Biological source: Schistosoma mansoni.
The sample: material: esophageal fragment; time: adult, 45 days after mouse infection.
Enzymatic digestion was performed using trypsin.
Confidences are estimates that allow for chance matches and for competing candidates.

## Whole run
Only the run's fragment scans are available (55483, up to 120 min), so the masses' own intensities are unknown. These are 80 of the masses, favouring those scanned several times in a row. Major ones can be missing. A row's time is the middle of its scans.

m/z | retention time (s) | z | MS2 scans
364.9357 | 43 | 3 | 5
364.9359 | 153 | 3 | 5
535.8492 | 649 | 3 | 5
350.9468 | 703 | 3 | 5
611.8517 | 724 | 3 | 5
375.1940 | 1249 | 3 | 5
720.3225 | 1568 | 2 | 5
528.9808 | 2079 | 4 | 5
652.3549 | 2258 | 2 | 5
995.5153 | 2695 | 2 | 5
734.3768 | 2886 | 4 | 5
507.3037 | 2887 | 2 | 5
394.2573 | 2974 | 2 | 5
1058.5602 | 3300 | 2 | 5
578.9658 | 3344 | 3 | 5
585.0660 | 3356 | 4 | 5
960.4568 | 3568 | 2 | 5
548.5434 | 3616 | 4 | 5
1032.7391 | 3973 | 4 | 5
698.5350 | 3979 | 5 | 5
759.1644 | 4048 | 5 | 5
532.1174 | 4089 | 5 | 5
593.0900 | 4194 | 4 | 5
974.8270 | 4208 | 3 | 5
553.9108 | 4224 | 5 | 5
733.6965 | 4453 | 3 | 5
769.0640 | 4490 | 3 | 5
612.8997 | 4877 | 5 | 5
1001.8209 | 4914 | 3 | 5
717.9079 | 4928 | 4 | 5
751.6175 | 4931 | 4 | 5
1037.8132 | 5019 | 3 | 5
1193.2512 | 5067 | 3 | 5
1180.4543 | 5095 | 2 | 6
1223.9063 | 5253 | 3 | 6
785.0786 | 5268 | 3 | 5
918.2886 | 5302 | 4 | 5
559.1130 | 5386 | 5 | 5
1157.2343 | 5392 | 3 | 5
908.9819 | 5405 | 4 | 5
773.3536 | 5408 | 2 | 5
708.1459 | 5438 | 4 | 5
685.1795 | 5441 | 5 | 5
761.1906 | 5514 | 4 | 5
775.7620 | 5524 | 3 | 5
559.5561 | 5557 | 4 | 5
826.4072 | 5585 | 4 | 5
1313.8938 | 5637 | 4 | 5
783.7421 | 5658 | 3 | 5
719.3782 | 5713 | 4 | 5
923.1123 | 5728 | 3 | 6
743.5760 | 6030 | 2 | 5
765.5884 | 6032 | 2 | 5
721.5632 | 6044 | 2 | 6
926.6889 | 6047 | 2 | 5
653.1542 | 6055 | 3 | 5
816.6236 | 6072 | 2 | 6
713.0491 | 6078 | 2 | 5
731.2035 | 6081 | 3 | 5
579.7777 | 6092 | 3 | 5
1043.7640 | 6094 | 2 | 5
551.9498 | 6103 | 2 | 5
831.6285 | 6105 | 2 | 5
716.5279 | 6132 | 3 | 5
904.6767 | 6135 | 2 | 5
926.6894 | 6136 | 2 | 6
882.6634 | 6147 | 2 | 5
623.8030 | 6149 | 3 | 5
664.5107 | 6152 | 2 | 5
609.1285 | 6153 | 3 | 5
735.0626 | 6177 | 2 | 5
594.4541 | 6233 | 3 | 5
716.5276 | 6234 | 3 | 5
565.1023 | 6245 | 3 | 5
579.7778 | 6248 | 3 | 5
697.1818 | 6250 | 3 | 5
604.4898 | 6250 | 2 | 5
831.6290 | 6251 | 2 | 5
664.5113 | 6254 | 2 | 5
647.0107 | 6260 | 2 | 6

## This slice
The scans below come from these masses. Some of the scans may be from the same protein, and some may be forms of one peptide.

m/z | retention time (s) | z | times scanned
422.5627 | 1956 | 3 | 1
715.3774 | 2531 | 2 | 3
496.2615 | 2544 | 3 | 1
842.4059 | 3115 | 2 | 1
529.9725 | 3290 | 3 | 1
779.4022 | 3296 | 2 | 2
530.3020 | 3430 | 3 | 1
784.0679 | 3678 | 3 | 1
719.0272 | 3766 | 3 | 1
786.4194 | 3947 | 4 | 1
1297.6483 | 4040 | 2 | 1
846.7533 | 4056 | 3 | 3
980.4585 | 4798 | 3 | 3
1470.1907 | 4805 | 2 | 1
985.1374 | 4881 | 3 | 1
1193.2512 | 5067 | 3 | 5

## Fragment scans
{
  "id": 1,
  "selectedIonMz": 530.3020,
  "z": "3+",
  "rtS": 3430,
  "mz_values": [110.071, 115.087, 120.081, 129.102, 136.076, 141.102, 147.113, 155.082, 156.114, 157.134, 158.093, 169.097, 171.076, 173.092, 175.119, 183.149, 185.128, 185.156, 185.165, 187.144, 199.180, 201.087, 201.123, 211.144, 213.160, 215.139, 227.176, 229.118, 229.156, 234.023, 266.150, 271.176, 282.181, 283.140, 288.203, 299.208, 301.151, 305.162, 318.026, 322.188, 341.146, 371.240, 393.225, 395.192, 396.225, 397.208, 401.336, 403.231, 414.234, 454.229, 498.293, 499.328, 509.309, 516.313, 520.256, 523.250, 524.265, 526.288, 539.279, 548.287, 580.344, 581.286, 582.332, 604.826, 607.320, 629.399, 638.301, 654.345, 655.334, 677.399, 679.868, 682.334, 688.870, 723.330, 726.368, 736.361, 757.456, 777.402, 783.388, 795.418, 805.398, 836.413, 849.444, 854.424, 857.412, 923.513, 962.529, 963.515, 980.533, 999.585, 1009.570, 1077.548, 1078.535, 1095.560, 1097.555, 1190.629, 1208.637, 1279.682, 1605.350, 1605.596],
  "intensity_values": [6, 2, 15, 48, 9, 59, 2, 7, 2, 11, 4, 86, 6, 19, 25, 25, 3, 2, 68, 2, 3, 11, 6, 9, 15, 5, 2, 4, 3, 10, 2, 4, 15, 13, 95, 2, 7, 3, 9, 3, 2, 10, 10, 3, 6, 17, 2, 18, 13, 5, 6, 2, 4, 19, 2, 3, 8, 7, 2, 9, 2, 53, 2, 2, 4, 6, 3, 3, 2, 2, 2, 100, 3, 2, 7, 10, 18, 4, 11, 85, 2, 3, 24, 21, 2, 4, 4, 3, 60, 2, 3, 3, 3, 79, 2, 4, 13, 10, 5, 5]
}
Fragment annotation:
- 120.081: F immonium
- 141.102: internal-PA-CO
- 157.134: internal-AL-CO
- 158.093: y1-NH3+
- 169.097: internal-PA
- 175.119: y1+
- 183.149: internal-IP-CO
- 185.128: internal-AL
- 185.165: a2+
- 187.144: internal-LT-CO
- 201.123: internal-LN[Deamidated]-CO
- 211.144: internal-IP
- 213.160: b2+
- 215.139: internal-LT
- 229.118: internal-LN[Deamidated]
- 282.181: internal-IPA
- 299.208: internal-GKL
- 301.151: internal-N[Deamidated]GK
- 305.162: y2-NH3+
- 322.188: y2+
- 393.225: y3+
- 397.208: internal-PALN[Deamidated]
- 414.234: internal-LN[Deamidated]GK
- 454.229: internal-PALN[Deamidated]G
- 524.265: y4+
- 539.279: y10-H2O++
- 548.287: y10++
- 581.286: y5+
- 604.826: y11++
- 679.868: y13-H2O++
- 682.334: y6+
- 688.870: y13++
- 777.402: y7-H2O+
- 795.418: y7+
- 923.513: y8+
- 962.529: y9-H2O+
- 963.515: y9-NH3+
- 980.533: y9+
- 1077.548: y10-H2O+
- 1078.535: y10-NH3+
- 1095.560: y10+
- 1190.629: y11-H2O+
- 1208.637: y11+
- 1279.682: y12+
Ranked matches:
#1 VIPALN[Deamidated]GKLTGMAFR - 99%
Source protein: Glyceraldehyde-3-phosphate dehydrogenase (P20287)

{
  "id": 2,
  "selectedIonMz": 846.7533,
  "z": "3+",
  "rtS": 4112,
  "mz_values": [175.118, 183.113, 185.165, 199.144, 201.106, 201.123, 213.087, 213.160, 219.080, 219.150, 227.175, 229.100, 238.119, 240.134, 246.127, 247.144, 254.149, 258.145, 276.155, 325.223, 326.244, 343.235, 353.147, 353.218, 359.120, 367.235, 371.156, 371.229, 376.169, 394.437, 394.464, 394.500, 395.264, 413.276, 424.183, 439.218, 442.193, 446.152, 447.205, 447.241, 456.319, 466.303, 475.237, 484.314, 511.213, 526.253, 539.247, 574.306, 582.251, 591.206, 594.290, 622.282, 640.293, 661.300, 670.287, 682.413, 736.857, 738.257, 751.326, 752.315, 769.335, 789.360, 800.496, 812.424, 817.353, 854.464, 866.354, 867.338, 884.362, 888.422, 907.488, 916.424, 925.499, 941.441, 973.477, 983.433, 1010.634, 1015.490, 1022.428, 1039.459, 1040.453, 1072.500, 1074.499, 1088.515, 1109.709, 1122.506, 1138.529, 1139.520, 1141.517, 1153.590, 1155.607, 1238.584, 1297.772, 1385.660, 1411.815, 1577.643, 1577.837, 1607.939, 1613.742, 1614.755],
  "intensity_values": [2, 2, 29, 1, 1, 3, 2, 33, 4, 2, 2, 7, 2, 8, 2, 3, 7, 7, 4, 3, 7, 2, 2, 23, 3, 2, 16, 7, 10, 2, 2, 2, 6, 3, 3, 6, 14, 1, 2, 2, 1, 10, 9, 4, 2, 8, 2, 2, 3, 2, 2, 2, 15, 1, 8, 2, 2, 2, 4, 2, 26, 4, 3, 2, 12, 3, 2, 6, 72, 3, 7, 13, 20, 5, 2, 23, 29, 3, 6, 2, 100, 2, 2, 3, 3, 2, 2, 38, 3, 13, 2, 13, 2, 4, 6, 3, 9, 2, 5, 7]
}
Fragment annotation:
- 183.113: internal-IS-H2O
- 185.165: a2+
- 199.144: internal-VV
- 201.106: internal-PM-CO
- 201.123: internal-IS
- 213.160: b2+
- 219.150: internal-FV-CO
- 227.175: internal-II
- 229.100: internal-PM
- 247.144: internal-FV
- 258.145: y2-H2O+
- 276.155: y2+
- 326.244: b3+
- 359.120: internal-N[Deamidated]EN
- 371.156: internal-PSAD
- 376.169: y6-H2O++
- 395.264: b4-H2O+
- 413.276: b4+
- 439.218: y3+
- 442.193: internal-PSADA
- 446.152: internal-N[Deamidated]ENS
- 447.205: internal-APMF
- 456.319: a5+
- 466.303: b5-H2O+
- 475.237: internal-PMFV
- 484.314: b5+
- 526.253: y4+
- 539.247: internal-PSADAP
- 574.306: internal-PMFVV
- 622.282: y5-H2O+
- 640.293: y5+
- 751.326: y6-H2O+
- 752.315: y6-NH3+
- 769.335: y6+
- 854.464: b9+
- 866.354: y7-H2O+
- 867.338: y7-NH3+
- 884.362: y7+
- 907.488: b10-H2O+
- 925.499: b10+
- 983.433: y8+
- 1040.453: y9+
- 1139.520: y10+
- 1153.590: b12+
- 1238.584: y11+
- 1385.660: y12+
- 1613.742: y14+
- 1614.755: y14+ iso1
Ranked matches:
#1 VIISAPSADAPMFVVGVN[Deamidated]ENSYEK - 99%
Source protein: Glyceraldehyde-3-phosphate dehydrogenase (P20287)

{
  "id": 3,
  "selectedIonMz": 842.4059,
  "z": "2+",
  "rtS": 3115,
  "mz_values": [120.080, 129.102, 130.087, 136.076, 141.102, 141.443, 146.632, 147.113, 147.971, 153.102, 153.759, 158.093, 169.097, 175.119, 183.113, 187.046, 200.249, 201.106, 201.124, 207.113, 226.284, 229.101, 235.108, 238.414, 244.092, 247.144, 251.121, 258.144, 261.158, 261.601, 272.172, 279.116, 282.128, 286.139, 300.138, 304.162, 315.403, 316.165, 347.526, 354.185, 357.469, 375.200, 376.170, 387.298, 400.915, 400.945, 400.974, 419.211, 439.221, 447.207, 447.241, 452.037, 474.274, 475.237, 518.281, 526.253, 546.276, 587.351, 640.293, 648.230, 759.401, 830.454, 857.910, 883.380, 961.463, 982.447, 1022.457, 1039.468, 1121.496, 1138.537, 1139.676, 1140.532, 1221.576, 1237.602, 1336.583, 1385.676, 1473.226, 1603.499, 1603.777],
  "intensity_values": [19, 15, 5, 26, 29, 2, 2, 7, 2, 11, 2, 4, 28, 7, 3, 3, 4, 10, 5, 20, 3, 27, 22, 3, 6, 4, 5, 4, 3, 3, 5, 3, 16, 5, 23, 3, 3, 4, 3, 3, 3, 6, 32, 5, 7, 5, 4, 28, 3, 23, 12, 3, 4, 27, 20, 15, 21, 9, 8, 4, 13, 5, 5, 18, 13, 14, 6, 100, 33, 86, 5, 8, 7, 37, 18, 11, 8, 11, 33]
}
Relative to scan 2, the neutral mass is about 854.44 Da lighter. The peaks in common include scan 2's y3+, y4+ and y5+.
Fragment annotation:
- 120.080: F immonium
- 129.102: y1-H2O+
- 130.087: y1-NH3+
- 136.076: Y immonium
- 141.102: a2+
- 147.113: y1+
- 169.097: b2+
- 201.106: internal-PM-CO
- 229.101: internal-PM
- 244.092: internal-NE
- 247.144: internal-FV
- 251.121: internal-MF-CO
- 258.144: y2-H2O+
- 279.116: internal-MF
- 282.128: b3-H2O+
- 300.138: b3+
- 376.170: internal-PMF
- 419.211: a4+
- 439.221: y3+
- 447.207: b4+
- 475.237: internal-PMFV
- 518.281: a5+
- 526.253: y4+
- 546.276: b5+
- 640.293: y5+
- 883.380: y7+
- 982.447: y8+
- 1039.468: y9+
- 1138.537: y10+
- 1237.602: y11+
Ranked matches:
#1 APMFVVGVNENSYEK - 99%
Source protein: Glyceraldehyde-3-phosphate dehydrogenase (P20287)

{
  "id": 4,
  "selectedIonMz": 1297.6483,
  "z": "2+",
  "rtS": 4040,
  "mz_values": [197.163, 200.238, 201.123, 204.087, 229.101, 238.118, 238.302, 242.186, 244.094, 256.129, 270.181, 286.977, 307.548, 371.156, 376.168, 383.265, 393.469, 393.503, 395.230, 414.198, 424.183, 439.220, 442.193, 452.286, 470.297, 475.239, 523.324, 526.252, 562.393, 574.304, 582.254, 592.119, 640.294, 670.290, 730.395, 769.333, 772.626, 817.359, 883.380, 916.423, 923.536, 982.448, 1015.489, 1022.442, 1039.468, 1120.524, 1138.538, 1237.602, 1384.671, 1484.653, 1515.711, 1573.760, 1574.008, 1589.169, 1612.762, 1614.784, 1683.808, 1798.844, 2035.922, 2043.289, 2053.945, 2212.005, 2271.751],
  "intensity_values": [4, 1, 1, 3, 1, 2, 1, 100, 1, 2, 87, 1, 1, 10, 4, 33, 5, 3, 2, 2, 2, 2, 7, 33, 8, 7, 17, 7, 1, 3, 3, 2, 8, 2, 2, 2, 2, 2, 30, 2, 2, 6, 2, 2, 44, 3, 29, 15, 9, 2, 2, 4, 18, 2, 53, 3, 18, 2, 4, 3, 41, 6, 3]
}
Against scan 2, the neutral mass is about 56.04 Da heavier. Shared peaks include that scan's y3+, y4+, y5+ and y6+. Moved by the same mass: that scan's y8+ to 1039.468 (y9+ here).
Fragment annotation:
- 201.123: internal-IS
- 229.101: internal-PM
- 238.118: internal-SAP-H2O
- 242.186: a2+
- 244.094: internal-NE
- 256.129: internal-SAP
- 270.181: b2+
- 371.156: internal-PSAD
- 376.168: internal-PMF
- 383.265: b3+
- 439.220: y3+
- 442.193: internal-PSADA
- 452.286: b4-H2O+
- 470.297: b4+
- 475.239: internal-PMFV
- 523.324: b5-H2O+
- 526.252: y4+
- 574.304: internal-PMFVV
- 640.294: y5+
- 769.333: y6+
- 883.380: y7+
- 982.448: y8+
- 1022.442: y9-NH3+
- 1039.468: y9+
- 1120.524: y10-H2O+
- 1138.538: y10+
- 1237.602: y11+
- 1384.671: y12+
- 1515.711: y13+
- 1612.762: y14+
- 1683.808: y15+
- 1798.844: y16+
- 2035.922: y19-H2O+
- 2053.945: y19+
- 2212.005: y21+
Ranked matches:
#1 [Carbamidomethyl]-VIISAPSADAPMFVVGVNENSYEK - 70%
#2 anything else - 30%
Source protein: Glyceraldehyde-3-phosphate dehydrogenase (P20287), if the peptide is right

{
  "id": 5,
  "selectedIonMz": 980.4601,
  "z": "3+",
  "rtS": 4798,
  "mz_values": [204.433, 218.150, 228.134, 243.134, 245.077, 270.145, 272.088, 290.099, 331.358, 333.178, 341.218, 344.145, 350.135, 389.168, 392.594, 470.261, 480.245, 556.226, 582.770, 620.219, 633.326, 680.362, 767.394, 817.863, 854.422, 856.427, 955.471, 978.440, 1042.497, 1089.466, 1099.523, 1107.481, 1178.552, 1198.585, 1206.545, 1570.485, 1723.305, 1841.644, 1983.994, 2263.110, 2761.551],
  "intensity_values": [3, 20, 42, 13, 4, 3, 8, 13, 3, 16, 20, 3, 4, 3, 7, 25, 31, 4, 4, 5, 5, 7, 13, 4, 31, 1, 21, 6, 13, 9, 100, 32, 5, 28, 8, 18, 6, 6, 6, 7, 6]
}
Fragment annotation:
- 218.150: y2+
- 228.134: b2+
- 243.134: internal-LE
- 245.077: internal-ED
- 272.088: internal-SSD-H2O
- 290.099: internal-SSD
- 333.178: y3+
- 341.218: b3+
- 344.145: internal-DEV
- 350.135: internal-SDF
- 389.168: internal-VSSD
- 470.261: b4+
- 480.245: y4+
- 633.326: b5+
- 680.362: y6+
- 767.394: y7+
- 854.422: y8+
- 955.471: y9+
- 978.440: b8+
- 1042.497: y10+
- 1089.466: b9-H2O+
- 1099.523: y11+
- 1107.481: b9+
- 1178.552: a10+
- 1198.585: y12+
- 1206.545: b10+
Ranked matches:
#1 [Carbamidomethyl]-GILEYTEDEVVSSDFVGSTSSSIFDAK - 70%
#2 anything else - 30%
Source protein: Glyceraldehyde-3-phosphate dehydrogenase (P20287), if the peptide is right

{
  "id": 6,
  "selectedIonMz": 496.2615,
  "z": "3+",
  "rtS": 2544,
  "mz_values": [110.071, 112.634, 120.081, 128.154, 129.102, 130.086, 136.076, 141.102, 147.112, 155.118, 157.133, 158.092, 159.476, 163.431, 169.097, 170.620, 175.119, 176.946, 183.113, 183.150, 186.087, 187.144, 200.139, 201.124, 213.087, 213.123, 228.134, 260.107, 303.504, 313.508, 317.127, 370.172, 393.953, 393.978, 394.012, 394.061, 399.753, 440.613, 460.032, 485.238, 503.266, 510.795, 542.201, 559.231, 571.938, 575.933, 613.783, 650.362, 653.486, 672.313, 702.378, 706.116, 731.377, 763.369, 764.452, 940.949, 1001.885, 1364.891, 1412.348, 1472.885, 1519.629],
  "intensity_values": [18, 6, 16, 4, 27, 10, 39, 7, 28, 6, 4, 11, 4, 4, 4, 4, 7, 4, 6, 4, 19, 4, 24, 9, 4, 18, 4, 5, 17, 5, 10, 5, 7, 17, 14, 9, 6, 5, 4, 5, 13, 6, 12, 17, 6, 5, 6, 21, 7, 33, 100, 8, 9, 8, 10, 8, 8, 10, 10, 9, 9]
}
Fragment annotation:
- 129.102: y1-H2O+
- 130.086: y1-NH3+
- 147.112: y1+
- 158.092: a2+
- 186.087: b2+
- 200.139: y2-H2O+
- 201.124: y2-NH3+
- 317.127: b3+
- 485.238: internal-PASTGA
- 542.201: b5-NH3+
- 559.231: b5+
- 672.313: b6+
- 702.378: y8+
Ranked matches:
#1 [Carbamidomethyl]-GAMQNIIPASTGAAK - 40%
#2 anything else - 60%
Source protein: Glyceraldehyde-3-phosphate dehydrogenase (P20287), if the peptide is right

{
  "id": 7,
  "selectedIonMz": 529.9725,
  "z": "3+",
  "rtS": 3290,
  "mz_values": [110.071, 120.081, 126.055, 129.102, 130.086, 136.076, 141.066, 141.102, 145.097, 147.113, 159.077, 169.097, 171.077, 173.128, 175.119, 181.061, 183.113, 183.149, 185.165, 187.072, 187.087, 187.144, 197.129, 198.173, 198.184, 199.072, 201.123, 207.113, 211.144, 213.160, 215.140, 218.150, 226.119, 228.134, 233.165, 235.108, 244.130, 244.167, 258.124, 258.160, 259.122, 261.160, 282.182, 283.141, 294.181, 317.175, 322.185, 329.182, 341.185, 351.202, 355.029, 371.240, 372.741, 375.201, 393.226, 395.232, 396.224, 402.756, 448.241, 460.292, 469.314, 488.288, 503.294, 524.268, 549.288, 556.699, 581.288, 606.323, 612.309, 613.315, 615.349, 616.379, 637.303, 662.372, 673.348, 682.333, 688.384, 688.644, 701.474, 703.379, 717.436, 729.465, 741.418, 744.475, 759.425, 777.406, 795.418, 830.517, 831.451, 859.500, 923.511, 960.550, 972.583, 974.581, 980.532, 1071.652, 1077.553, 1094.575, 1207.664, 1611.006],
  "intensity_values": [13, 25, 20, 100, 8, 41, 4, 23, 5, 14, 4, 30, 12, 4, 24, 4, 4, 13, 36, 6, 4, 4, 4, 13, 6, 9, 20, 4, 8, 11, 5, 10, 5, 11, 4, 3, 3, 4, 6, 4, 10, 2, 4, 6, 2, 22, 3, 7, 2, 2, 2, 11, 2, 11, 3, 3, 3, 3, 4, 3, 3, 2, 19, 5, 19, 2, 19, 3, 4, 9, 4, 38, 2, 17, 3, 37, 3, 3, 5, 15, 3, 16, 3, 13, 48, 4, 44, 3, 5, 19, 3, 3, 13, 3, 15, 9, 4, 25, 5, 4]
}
Relative to scan 1, this peptide measures about 0.99 Da lighter. Shared peaks include that scan's y2+, y3+, y4+, y5+, y6+, y7+, y8+ and y9+. Moved by the same mass, divided by the ion's charge: scan 1's y10+ to 1094.575, y11+ to 1207.664, y13++ to 688.384.
Fragment annotation:
- 120.081: F immonium
- 175.119: y1+
- 185.165: a2+
- 213.160: b2+
- 282.182: internal-IPA
- 322.185: y2+
- 393.226: y3+
- 396.224: internal-PALN
- 524.268: y4+
- 581.288: y5+
- 682.333: y6+
- 688.384: y13++
- 777.406: y7-H2O+
- 795.418: y7+
- 923.511: y8+
- 980.532: y9+
- 1077.553: y10-NH3+
- 1094.575: y10+
- 1207.664: y11+
Ranked matches:
#1 VIPALNGKLTGMAFR - 99%
Source protein: Glyceraldehyde-3-phosphate dehydrogenase (P20287)

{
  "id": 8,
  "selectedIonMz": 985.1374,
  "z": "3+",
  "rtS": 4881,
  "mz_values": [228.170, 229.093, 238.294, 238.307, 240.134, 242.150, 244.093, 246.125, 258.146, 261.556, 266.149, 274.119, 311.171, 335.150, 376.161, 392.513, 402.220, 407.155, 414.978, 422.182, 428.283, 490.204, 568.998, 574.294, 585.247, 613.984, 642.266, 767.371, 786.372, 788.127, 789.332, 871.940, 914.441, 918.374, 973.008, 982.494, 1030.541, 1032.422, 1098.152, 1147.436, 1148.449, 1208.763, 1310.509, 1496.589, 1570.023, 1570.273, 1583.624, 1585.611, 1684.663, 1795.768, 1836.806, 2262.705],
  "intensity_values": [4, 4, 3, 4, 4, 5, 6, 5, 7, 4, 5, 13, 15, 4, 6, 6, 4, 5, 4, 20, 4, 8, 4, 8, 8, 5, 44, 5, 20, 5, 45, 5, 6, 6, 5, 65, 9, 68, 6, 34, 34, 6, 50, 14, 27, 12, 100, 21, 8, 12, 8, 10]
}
Fragment annotation:
- 228.170: internal-VK
- 229.093: internal-NN
- 240.134: internal-GIS-H2O
- 242.150: b3+
- 244.093: internal-NE
- 246.125: internal-SW-CO
- 258.146: internal-GIS
- 274.119: internal-SW
- 311.171: b4-H2O+
- 335.150: y2+
- 376.161: internal-NNF
- 422.182: y3+
- 428.283: internal-KLVS
- 490.204: internal-NNNF
- 585.247: y4+
- 642.266: y5+
- 767.371: b8-NH3+
- 789.332: y6+
- 914.441: b9-NH3+
- 918.374: y7+
- 1030.541: b10+
- 1032.422: y8+
- 1147.436: y9+
- 1148.449: y9+ iso1
- 1310.509: y10+
- 1496.589: y11+
- 1583.624: y12+
- 1795.768: y14+
Ranked matches:
#1 AGISLNNNFVKLVSWYDNEFGYSC[Carbamidomethyl]R - 99%
Source protein: Glyceraldehyde-3-phosphate dehydrogenase (P20287)

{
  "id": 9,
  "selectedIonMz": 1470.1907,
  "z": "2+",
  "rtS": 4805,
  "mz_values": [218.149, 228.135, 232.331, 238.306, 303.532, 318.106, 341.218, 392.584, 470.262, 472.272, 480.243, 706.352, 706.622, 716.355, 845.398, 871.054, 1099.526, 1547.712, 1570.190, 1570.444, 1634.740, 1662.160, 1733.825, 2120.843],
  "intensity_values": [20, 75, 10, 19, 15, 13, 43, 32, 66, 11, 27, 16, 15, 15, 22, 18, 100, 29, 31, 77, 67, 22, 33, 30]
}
Fragment annotation:
- 218.149: y2+
- 228.135: b2+
- 341.218: b3+
- 470.262: b4+
- 480.243: y4+
- 716.355: b6-H2O+
- 845.398: b7-H2O+
- 1099.526: y11+
- 1547.712: y15+
- 1634.740: y16+
- 1733.825: y17+
Ranked matches:
#1 [Carbamidomethyl]-GILEYTEDEVVSSDFVGSTSSSIFDAK - 40%
#2 anything else - 60%
Source protein: Glyceraldehyde-3-phosphate dehydrogenase (P20287), if the peptide is right

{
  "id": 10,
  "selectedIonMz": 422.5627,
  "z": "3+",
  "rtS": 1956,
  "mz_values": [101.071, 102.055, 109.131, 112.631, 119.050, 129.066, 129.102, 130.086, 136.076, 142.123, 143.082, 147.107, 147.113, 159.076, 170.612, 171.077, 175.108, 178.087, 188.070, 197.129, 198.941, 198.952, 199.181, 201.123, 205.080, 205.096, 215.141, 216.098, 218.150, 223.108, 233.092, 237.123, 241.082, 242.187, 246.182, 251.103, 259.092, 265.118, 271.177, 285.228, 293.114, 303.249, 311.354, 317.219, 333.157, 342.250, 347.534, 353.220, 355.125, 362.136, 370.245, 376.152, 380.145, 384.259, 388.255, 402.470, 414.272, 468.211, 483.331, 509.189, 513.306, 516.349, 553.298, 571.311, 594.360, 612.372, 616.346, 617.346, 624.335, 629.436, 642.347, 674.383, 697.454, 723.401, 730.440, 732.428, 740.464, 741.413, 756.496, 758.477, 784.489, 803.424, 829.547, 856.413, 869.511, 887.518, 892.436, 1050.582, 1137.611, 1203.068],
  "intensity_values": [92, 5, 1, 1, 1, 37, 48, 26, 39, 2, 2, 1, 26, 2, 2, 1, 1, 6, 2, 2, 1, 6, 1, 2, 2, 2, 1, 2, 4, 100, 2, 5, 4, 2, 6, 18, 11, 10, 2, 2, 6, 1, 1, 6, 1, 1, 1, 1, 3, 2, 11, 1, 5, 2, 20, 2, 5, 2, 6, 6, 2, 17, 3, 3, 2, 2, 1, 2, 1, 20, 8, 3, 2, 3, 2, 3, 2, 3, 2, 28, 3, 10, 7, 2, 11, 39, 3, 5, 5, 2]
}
Fragment annotation:
- 101.071: a2+
- 102.055: E immonium
- 129.066: b2+
- 129.102: y1-H2O+
- 130.086: y1-NH3+
- 136.076: Y immonium
- 143.082: internal-AA
- 147.113: y1+
- 159.076: internal-AS
- 216.098: b3+
- 223.108: internal-SY-CO
- 233.092: internal-SY-H2O
- 241.082: internal-EE-H2O
- 242.187: internal-IK
- 246.182: y2+
- 251.103: internal-SY
- 259.092: internal-EE
- 265.118: internal-YE-CO
- 271.177: internal-KAA
- 293.114: internal-YE
- 317.219: y3+
- 362.136: internal-SYE-H2O
- 370.245: y4-H2O+
- 380.145: internal-SYE
- 384.259: internal-IKAA
- 388.255: y4+
- 509.189: internal-SYEE
- 516.349: y5+
- 629.436: y6+
- 740.464: y7-H2O+
- 758.477: y7+
- 869.511: y8-H2O+
- 887.518: y8+
- 1050.582: y9+
- 1137.611: y10+
Ranked matches:
#1 GASYEEIKAAVK - 99%
Source protein: Glyceraldehyde-3-phosphate dehydrogenase (P20287)

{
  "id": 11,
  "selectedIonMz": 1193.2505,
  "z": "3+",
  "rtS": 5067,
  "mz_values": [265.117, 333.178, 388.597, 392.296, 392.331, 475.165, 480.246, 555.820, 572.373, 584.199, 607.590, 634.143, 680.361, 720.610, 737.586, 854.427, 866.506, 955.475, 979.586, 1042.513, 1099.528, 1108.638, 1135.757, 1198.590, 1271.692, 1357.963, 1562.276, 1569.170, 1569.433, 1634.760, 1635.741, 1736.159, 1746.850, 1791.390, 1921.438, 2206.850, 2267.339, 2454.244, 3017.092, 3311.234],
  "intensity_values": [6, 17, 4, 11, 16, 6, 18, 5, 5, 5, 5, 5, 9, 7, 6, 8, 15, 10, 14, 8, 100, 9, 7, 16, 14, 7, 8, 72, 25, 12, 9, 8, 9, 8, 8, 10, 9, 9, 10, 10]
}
Fragment annotation:
- 265.117: internal-YT
- 333.178: y3+
- 475.165: internal-TEDE
- 480.246: y4+
- 680.361: y6+
- 854.427: y8+
- 866.506: b10+
- 955.475: y9+
- 979.586: b11+
- 1042.513: y10+
- 1099.528: y11+
- 1108.638: b12+
- 1198.590: y12+
- 1271.692: b13+
- 1562.276: y29++
- 1634.760: y16+
Ranked matches:
#1 AAASGPLKGILEYTEDEVVSSDFVGSTSSSIFDAK - 90%
Source protein: Glyceraldehyde-3-phosphate dehydrogenase (P20287)

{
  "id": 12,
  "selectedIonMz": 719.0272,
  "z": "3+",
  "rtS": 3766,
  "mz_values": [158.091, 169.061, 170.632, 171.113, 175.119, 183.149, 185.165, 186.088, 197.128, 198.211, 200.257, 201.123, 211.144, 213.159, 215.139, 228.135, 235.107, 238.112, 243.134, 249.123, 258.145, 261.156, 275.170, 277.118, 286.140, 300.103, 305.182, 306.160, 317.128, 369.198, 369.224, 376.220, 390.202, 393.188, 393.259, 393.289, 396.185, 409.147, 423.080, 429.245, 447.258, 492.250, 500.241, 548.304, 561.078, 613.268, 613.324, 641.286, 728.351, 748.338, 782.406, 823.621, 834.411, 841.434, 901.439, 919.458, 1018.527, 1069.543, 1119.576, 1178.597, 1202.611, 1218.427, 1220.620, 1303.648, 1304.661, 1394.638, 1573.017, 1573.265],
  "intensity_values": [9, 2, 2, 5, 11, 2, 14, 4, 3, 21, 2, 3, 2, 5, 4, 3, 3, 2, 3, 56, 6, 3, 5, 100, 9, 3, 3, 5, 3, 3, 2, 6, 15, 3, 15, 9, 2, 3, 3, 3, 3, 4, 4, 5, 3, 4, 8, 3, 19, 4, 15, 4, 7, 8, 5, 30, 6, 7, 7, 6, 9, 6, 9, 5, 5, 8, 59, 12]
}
Fragment annotation:
- 171.113: internal-GL
- 185.165: internal-IV-CO
- 201.123: internal-TV
- 213.159: internal-IV
- 215.139: internal-EI-CO
- 235.107: internal-SF
- 243.134: internal-EI
- 249.123: a2+
- 258.145: y2-NH3+
- 275.170: y2+
- 277.118: b2+
- 286.140: internal-VEG
- 376.220: y3+
- 390.202: b3+
- 429.245: y4-H2O+
- 447.258: y4+
- 548.304: y5+
- 782.406: y7+
- 901.439: y8-H2O+
- 919.458: y8+
- 1018.527: y9+
- 1119.576: y10+
- 1202.611: y11-H2O+
- 1220.620: y11+
Ranked matches:
#1 FEIVEGLM[Oxidation]TTVHSFTATQK - 99%
Source protein: Glyceraldehyde-3-phosphate dehydrogenase (P20287)
Likely also present: NAMAGLGTNEQDLIDIMGHR (3+), giving y1+ 175.119, b2+ 186.088, b3+ 317.128, y3+ 369.198, y4+ 500.241, y5+ 613.324, y6+ 728.351, y7+ 841.434, y9+ 1069.543

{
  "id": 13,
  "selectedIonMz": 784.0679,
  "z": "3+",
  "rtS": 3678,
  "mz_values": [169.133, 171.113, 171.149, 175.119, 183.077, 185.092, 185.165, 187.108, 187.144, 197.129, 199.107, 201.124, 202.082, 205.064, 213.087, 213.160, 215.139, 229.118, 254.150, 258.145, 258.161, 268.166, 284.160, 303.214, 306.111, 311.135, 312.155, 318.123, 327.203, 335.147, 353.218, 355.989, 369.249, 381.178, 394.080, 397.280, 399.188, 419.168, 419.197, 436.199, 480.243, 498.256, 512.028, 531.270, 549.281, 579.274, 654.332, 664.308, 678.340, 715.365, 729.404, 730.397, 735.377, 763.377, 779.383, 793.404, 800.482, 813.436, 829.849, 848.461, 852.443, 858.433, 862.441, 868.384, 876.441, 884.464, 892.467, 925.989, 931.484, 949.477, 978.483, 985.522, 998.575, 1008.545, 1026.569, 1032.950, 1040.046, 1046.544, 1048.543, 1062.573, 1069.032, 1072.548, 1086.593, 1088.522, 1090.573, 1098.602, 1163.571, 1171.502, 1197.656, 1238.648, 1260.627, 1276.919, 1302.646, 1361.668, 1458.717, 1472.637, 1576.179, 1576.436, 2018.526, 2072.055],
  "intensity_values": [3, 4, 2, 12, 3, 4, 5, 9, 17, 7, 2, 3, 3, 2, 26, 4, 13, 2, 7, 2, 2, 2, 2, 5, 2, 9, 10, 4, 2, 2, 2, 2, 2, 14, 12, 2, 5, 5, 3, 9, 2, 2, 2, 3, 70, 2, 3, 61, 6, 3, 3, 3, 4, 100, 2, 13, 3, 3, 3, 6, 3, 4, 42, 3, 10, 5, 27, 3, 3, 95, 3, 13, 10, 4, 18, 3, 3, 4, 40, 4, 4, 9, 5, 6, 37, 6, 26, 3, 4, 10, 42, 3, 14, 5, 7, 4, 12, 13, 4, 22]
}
Fragment annotation:
- 171.113: internal-PT-CO
- 175.119: y1+
- 185.092: internal-PD-CO
- 187.108: internal-VS
- 187.144: a2+
- 197.129: b2-H2O+
- 199.107: internal-PT
- 201.124: internal-DL-CO
- 205.064: internal-GM[Oxidation]
- 213.087: internal-PD
- 215.139: b2+
- 229.118: internal-DL
- 254.150: b3-H2O+
- 306.111: internal-TGM[Oxidation]
- 312.155: internal-PDV
- 318.123: y2-NH3+
- 335.147: y2+
- 399.188: internal-PDVS
- 419.168: y3-NH3+
- 419.197: b4+
- 436.199: y3+
- 498.256: internal-PDVSV
- 531.270: y4-H2O+
- 549.281: y4+
- 664.308: y5+
- 729.404: b7-CH4SO+
- 763.377: y6+
- 793.404: b7+
- 862.441: y7+
- 892.467: b8+
- 949.477: y8+
- 1026.569: b10-CH4SO+
- 1048.543: y9+
- 1062.573: a10+
- 1072.548: b10-H2O+
- 1090.573: b10+
- 1163.571: y10+
- 1238.648: b12-CH4SO+
- 1260.627: y11+
- 1302.646: b12+
- 1361.668: y12+
- 1458.717: y13+
- 2072.055: y19-CH4SO+
Ranked matches:
#1 LTGM[Oxidation]AFRVPTPDVSVVDLTC[Carbamidomethyl]R - 99%
Source protein: Glyceraldehyde-3-phosphate dehydrogenase (P20287)

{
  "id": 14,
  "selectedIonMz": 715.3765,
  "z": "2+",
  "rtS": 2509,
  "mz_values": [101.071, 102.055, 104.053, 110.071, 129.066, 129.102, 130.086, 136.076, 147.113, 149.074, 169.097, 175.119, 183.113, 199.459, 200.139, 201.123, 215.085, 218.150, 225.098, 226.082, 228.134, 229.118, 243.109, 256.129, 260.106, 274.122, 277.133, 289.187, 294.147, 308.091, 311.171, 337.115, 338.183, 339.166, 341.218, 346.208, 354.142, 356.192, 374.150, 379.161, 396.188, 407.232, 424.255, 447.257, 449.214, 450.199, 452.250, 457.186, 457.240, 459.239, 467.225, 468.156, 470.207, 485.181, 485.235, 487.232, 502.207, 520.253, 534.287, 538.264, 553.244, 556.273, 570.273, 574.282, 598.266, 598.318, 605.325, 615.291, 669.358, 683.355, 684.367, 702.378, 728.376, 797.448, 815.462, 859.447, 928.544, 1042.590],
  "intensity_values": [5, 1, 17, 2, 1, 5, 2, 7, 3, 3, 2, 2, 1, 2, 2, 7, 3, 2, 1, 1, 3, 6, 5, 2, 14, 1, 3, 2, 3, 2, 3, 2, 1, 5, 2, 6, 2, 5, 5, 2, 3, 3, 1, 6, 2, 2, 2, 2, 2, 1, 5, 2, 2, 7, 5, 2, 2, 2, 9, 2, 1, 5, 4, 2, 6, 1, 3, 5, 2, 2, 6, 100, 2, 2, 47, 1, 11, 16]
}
Fragment annotation:
- 101.071: a2+
- 104.053: M immonium
- 129.066: b2+
- 129.102: y1-H2O+
- 130.086: y1-NH3+
- 147.113: y1+
- 169.097: internal-PA
- 200.139: y2-H2O+
- 201.123: y2-NH3+
- 218.150: y2+
- 228.134: internal-NI
- 243.109: internal-QN
- 256.129: internal-PAS
- 260.106: b3+
- 289.187: y3+
- 341.218: internal-NII
- 346.208: y4+
- 356.192: internal-QNI
- 374.150: internal-MQN
- 447.257: y5+
- 485.181: b5-NH3+
- 485.235: internal-PASTGA
- 487.232: internal-MQNI
- 502.207: b5+
- 534.287: y6+
- 598.266: b6-NH3+
- 605.325: y7+
- 615.291: b6+
- 684.367: y8-H2O+
- 702.378: y8+
- 728.376: b7+
- 797.448: y9-H2O+
- 815.462: y9+
- 928.544: y10+
- 1042.590: y11+
Ranked matches:
#1 GAMQNIIPASTGAAK - 99%
Source protein: Glyceraldehyde-3-phosphate dehydrogenase (P20287)

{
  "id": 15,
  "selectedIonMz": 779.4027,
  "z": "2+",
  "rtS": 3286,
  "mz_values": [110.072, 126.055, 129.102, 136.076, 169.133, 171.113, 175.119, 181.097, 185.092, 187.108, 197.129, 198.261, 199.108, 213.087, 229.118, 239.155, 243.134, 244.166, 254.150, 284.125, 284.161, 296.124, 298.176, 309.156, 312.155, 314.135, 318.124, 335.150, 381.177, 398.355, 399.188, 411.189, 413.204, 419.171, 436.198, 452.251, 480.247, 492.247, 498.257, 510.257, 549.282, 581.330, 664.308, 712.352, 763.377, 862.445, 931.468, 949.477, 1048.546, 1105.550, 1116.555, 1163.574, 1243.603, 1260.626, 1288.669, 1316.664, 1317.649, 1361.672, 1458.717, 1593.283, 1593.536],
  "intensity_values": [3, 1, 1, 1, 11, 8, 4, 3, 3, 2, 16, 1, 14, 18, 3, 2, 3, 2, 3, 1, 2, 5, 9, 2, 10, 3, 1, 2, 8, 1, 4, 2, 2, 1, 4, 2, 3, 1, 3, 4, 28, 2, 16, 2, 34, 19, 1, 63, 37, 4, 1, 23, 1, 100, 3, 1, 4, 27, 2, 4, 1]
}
Against scan 13, this peptide measures about 792.39 Da lighter. Recurring here: scan 13's y6+, y7+, y8+, y9+, y10+, y11+, y12+ and y13+. Moved by the same mass: that scan's b10+ to 298.176 (b3+ here), b12+ to 510.257 (b5+ here).
Fragment annotation:
- 169.133: a2+
- 171.113: internal-PT-CO
- 175.119: y1+
- 181.097: internal-PT-H2O
- 185.092: internal-PD-CO
- 187.108: internal-VS
- 197.129: b2+
- 199.108: internal-PT
- 213.087: internal-PD
- 229.118: internal-DL
- 296.124: internal-TPD-H2O
- 298.176: b3+
- 312.155: internal-PDV
- 314.135: internal-TPD
- 318.124: y2-NH3+
- 335.150: y2+
- 399.188: internal-PDVS
- 411.189: internal-PTPD
- 413.204: internal-TPDV
- 419.171: y3-NH3+
- 436.198: y3+
- 492.247: b5-H2O+
- 498.257: internal-PDVSV
- 510.257: b5+
- 549.282: y4+
- 664.308: y5+
- 763.377: y6+
- 862.445: y7+
- 931.468: y8-H2O+
- 949.477: y8+
- 1048.546: y9+
- 1163.574: y10+
- 1243.603: y11-NH3+
- 1260.626: y11+
- 1361.672: y12+
- 1458.717: y13+
Ranked matches:
#1 VPTPDVSVVDLTC[Carbamidomethyl]R - 99%
Source protein: Glyceraldehyde-3-phosphate dehydrogenase (P20287)

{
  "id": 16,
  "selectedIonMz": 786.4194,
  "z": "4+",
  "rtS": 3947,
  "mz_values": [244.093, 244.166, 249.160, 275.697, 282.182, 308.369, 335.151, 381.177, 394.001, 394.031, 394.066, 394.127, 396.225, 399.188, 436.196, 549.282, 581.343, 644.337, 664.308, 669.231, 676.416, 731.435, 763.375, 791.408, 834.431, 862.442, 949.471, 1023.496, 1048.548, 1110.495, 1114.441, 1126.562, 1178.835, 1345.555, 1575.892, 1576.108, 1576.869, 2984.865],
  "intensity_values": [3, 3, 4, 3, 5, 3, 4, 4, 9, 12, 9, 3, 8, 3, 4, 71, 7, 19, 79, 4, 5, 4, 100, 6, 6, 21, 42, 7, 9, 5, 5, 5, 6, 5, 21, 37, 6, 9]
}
Relative to scan 13, the neutral mass is about 792.47 Da heavier. Recurring here: scan 13's y2+, y3+, y4+, y5+, y6+, y7+, y8+ and y9+.
Fragment annotation:
- 282.182: internal-IPA
- 335.151: y2+
- 396.225: internal-PALN
- 399.188: internal-PDVS
- 436.196: y3+
- 549.282: y4+
- 581.343: internal-PALNGK
- 664.308: y5+
- 763.375: y6+
- 862.442: y7+
- 949.471: y8+
- 1048.548: y9+
Ranked matches:
#1 VIPALNGKLTGM[Oxidation]AFRVPTPDVSVVDLTC[Carbamidomethyl]R - 90%
Source protein: Glyceraldehyde-3-phosphate dehydrogenase (P20287)
Likely also present: KDLYSNIVLSGGSTMFPGISDR (3+), giving y6+ 644.337, y7+ 791.408, b7+ 834.431, y9+ 1023.496

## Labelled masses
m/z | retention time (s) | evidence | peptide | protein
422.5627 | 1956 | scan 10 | GASYEEIKAAVK | Glyceraldehyde-3-phosphate dehydrogenase (P20287)
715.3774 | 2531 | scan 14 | GAMQNIIPASTGAAK | Glyceraldehyde-3-phosphate dehydrogenase (P20287)
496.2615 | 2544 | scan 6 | [Carbamidomethyl]-GAMQNIIPASTGAAK (only a guess) | Glyceraldehyde-3-phosphate dehydrogenase (P20287), if the peptide is right
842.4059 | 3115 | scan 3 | APMFVVGVNENSYEK | Glyceraldehyde-3-phosphate dehydrogenase (P20287)
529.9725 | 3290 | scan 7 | VIPALNGKLTGMAFR | Glyceraldehyde-3-phosphate dehydrogenase (P20287)
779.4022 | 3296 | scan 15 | VPTPDVSVVDLTC[Carbamidomethyl]R | Glyceraldehyde-3-phosphate dehydrogenase (P20287)
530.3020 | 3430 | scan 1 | VIPALN[Deamidated]GKLTGMAFR | Glyceraldehyde-3-phosphate dehydrogenase (P20287)
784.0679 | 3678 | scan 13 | LTGM[Oxidation]AFRVPTPDVSVVDLTC[Carbamidomethyl]R | Glyceraldehyde-3-phosphate dehydrogenase (P20287)
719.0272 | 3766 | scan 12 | FEIVEGLM[Oxidation]TTVHSFTATQK | Glyceraldehyde-3-phosphate dehydrogenase (P20287)
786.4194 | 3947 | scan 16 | VIPALNGKLTGM[Oxidation]AFRVPTPDVSVVDLTC[Carbamidomethyl]R | Glyceraldehyde-3-phosphate dehydrogenase (P20287)
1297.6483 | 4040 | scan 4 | [Carbamidomethyl]-VIISAPSADAPMFVVGVNENSYEK (uncertain) | Glyceraldehyde-3-phosphate dehydrogenase (P20287), if the peptide is right
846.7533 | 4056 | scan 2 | VIISAPSADAPMFVVGVN[Deamidated]ENSYEK | Glyceraldehyde-3-phosphate dehydrogenase (P20287)
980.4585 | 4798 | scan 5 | [Carbamidomethyl]-GILEYTEDEVVSSDFVGSTSSSIFDAK (uncertain) | Glyceraldehyde-3-phosphate dehydrogenase (P20287), if the peptide is right
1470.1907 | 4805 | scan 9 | [Carbamidomethyl]-GILEYTEDEVVSSDFVGSTSSSIFDAK (only a guess) | Glyceraldehyde-3-phosphate dehydrogenase (P20287), if the peptide is right
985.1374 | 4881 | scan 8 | AGISLNNNFVKLVSWYDNEFGYSC[Carbamidomethyl]R | Glyceraldehyde-3-phosphate dehydrogenase (P20287)
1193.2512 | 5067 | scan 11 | AAASGPLKGILEYTEDEVVSSDFVGSTSSSIFDAK | Glyceraldehyde-3-phosphate dehydrogenase (P20287)

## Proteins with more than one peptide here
- Scans 1, 2, 3, 7, 8, 10, 11, 12, 13, 14, 15 and 16: 11 peptides of Glyceraldehyde-3-phosphate dehydrogenase (P20287). These scans cover residues 120-143, 169-187, 202-216, 221-249 and 253-324 of its 338 residues. Scans 4, 5, 6 and 9 may belong here too.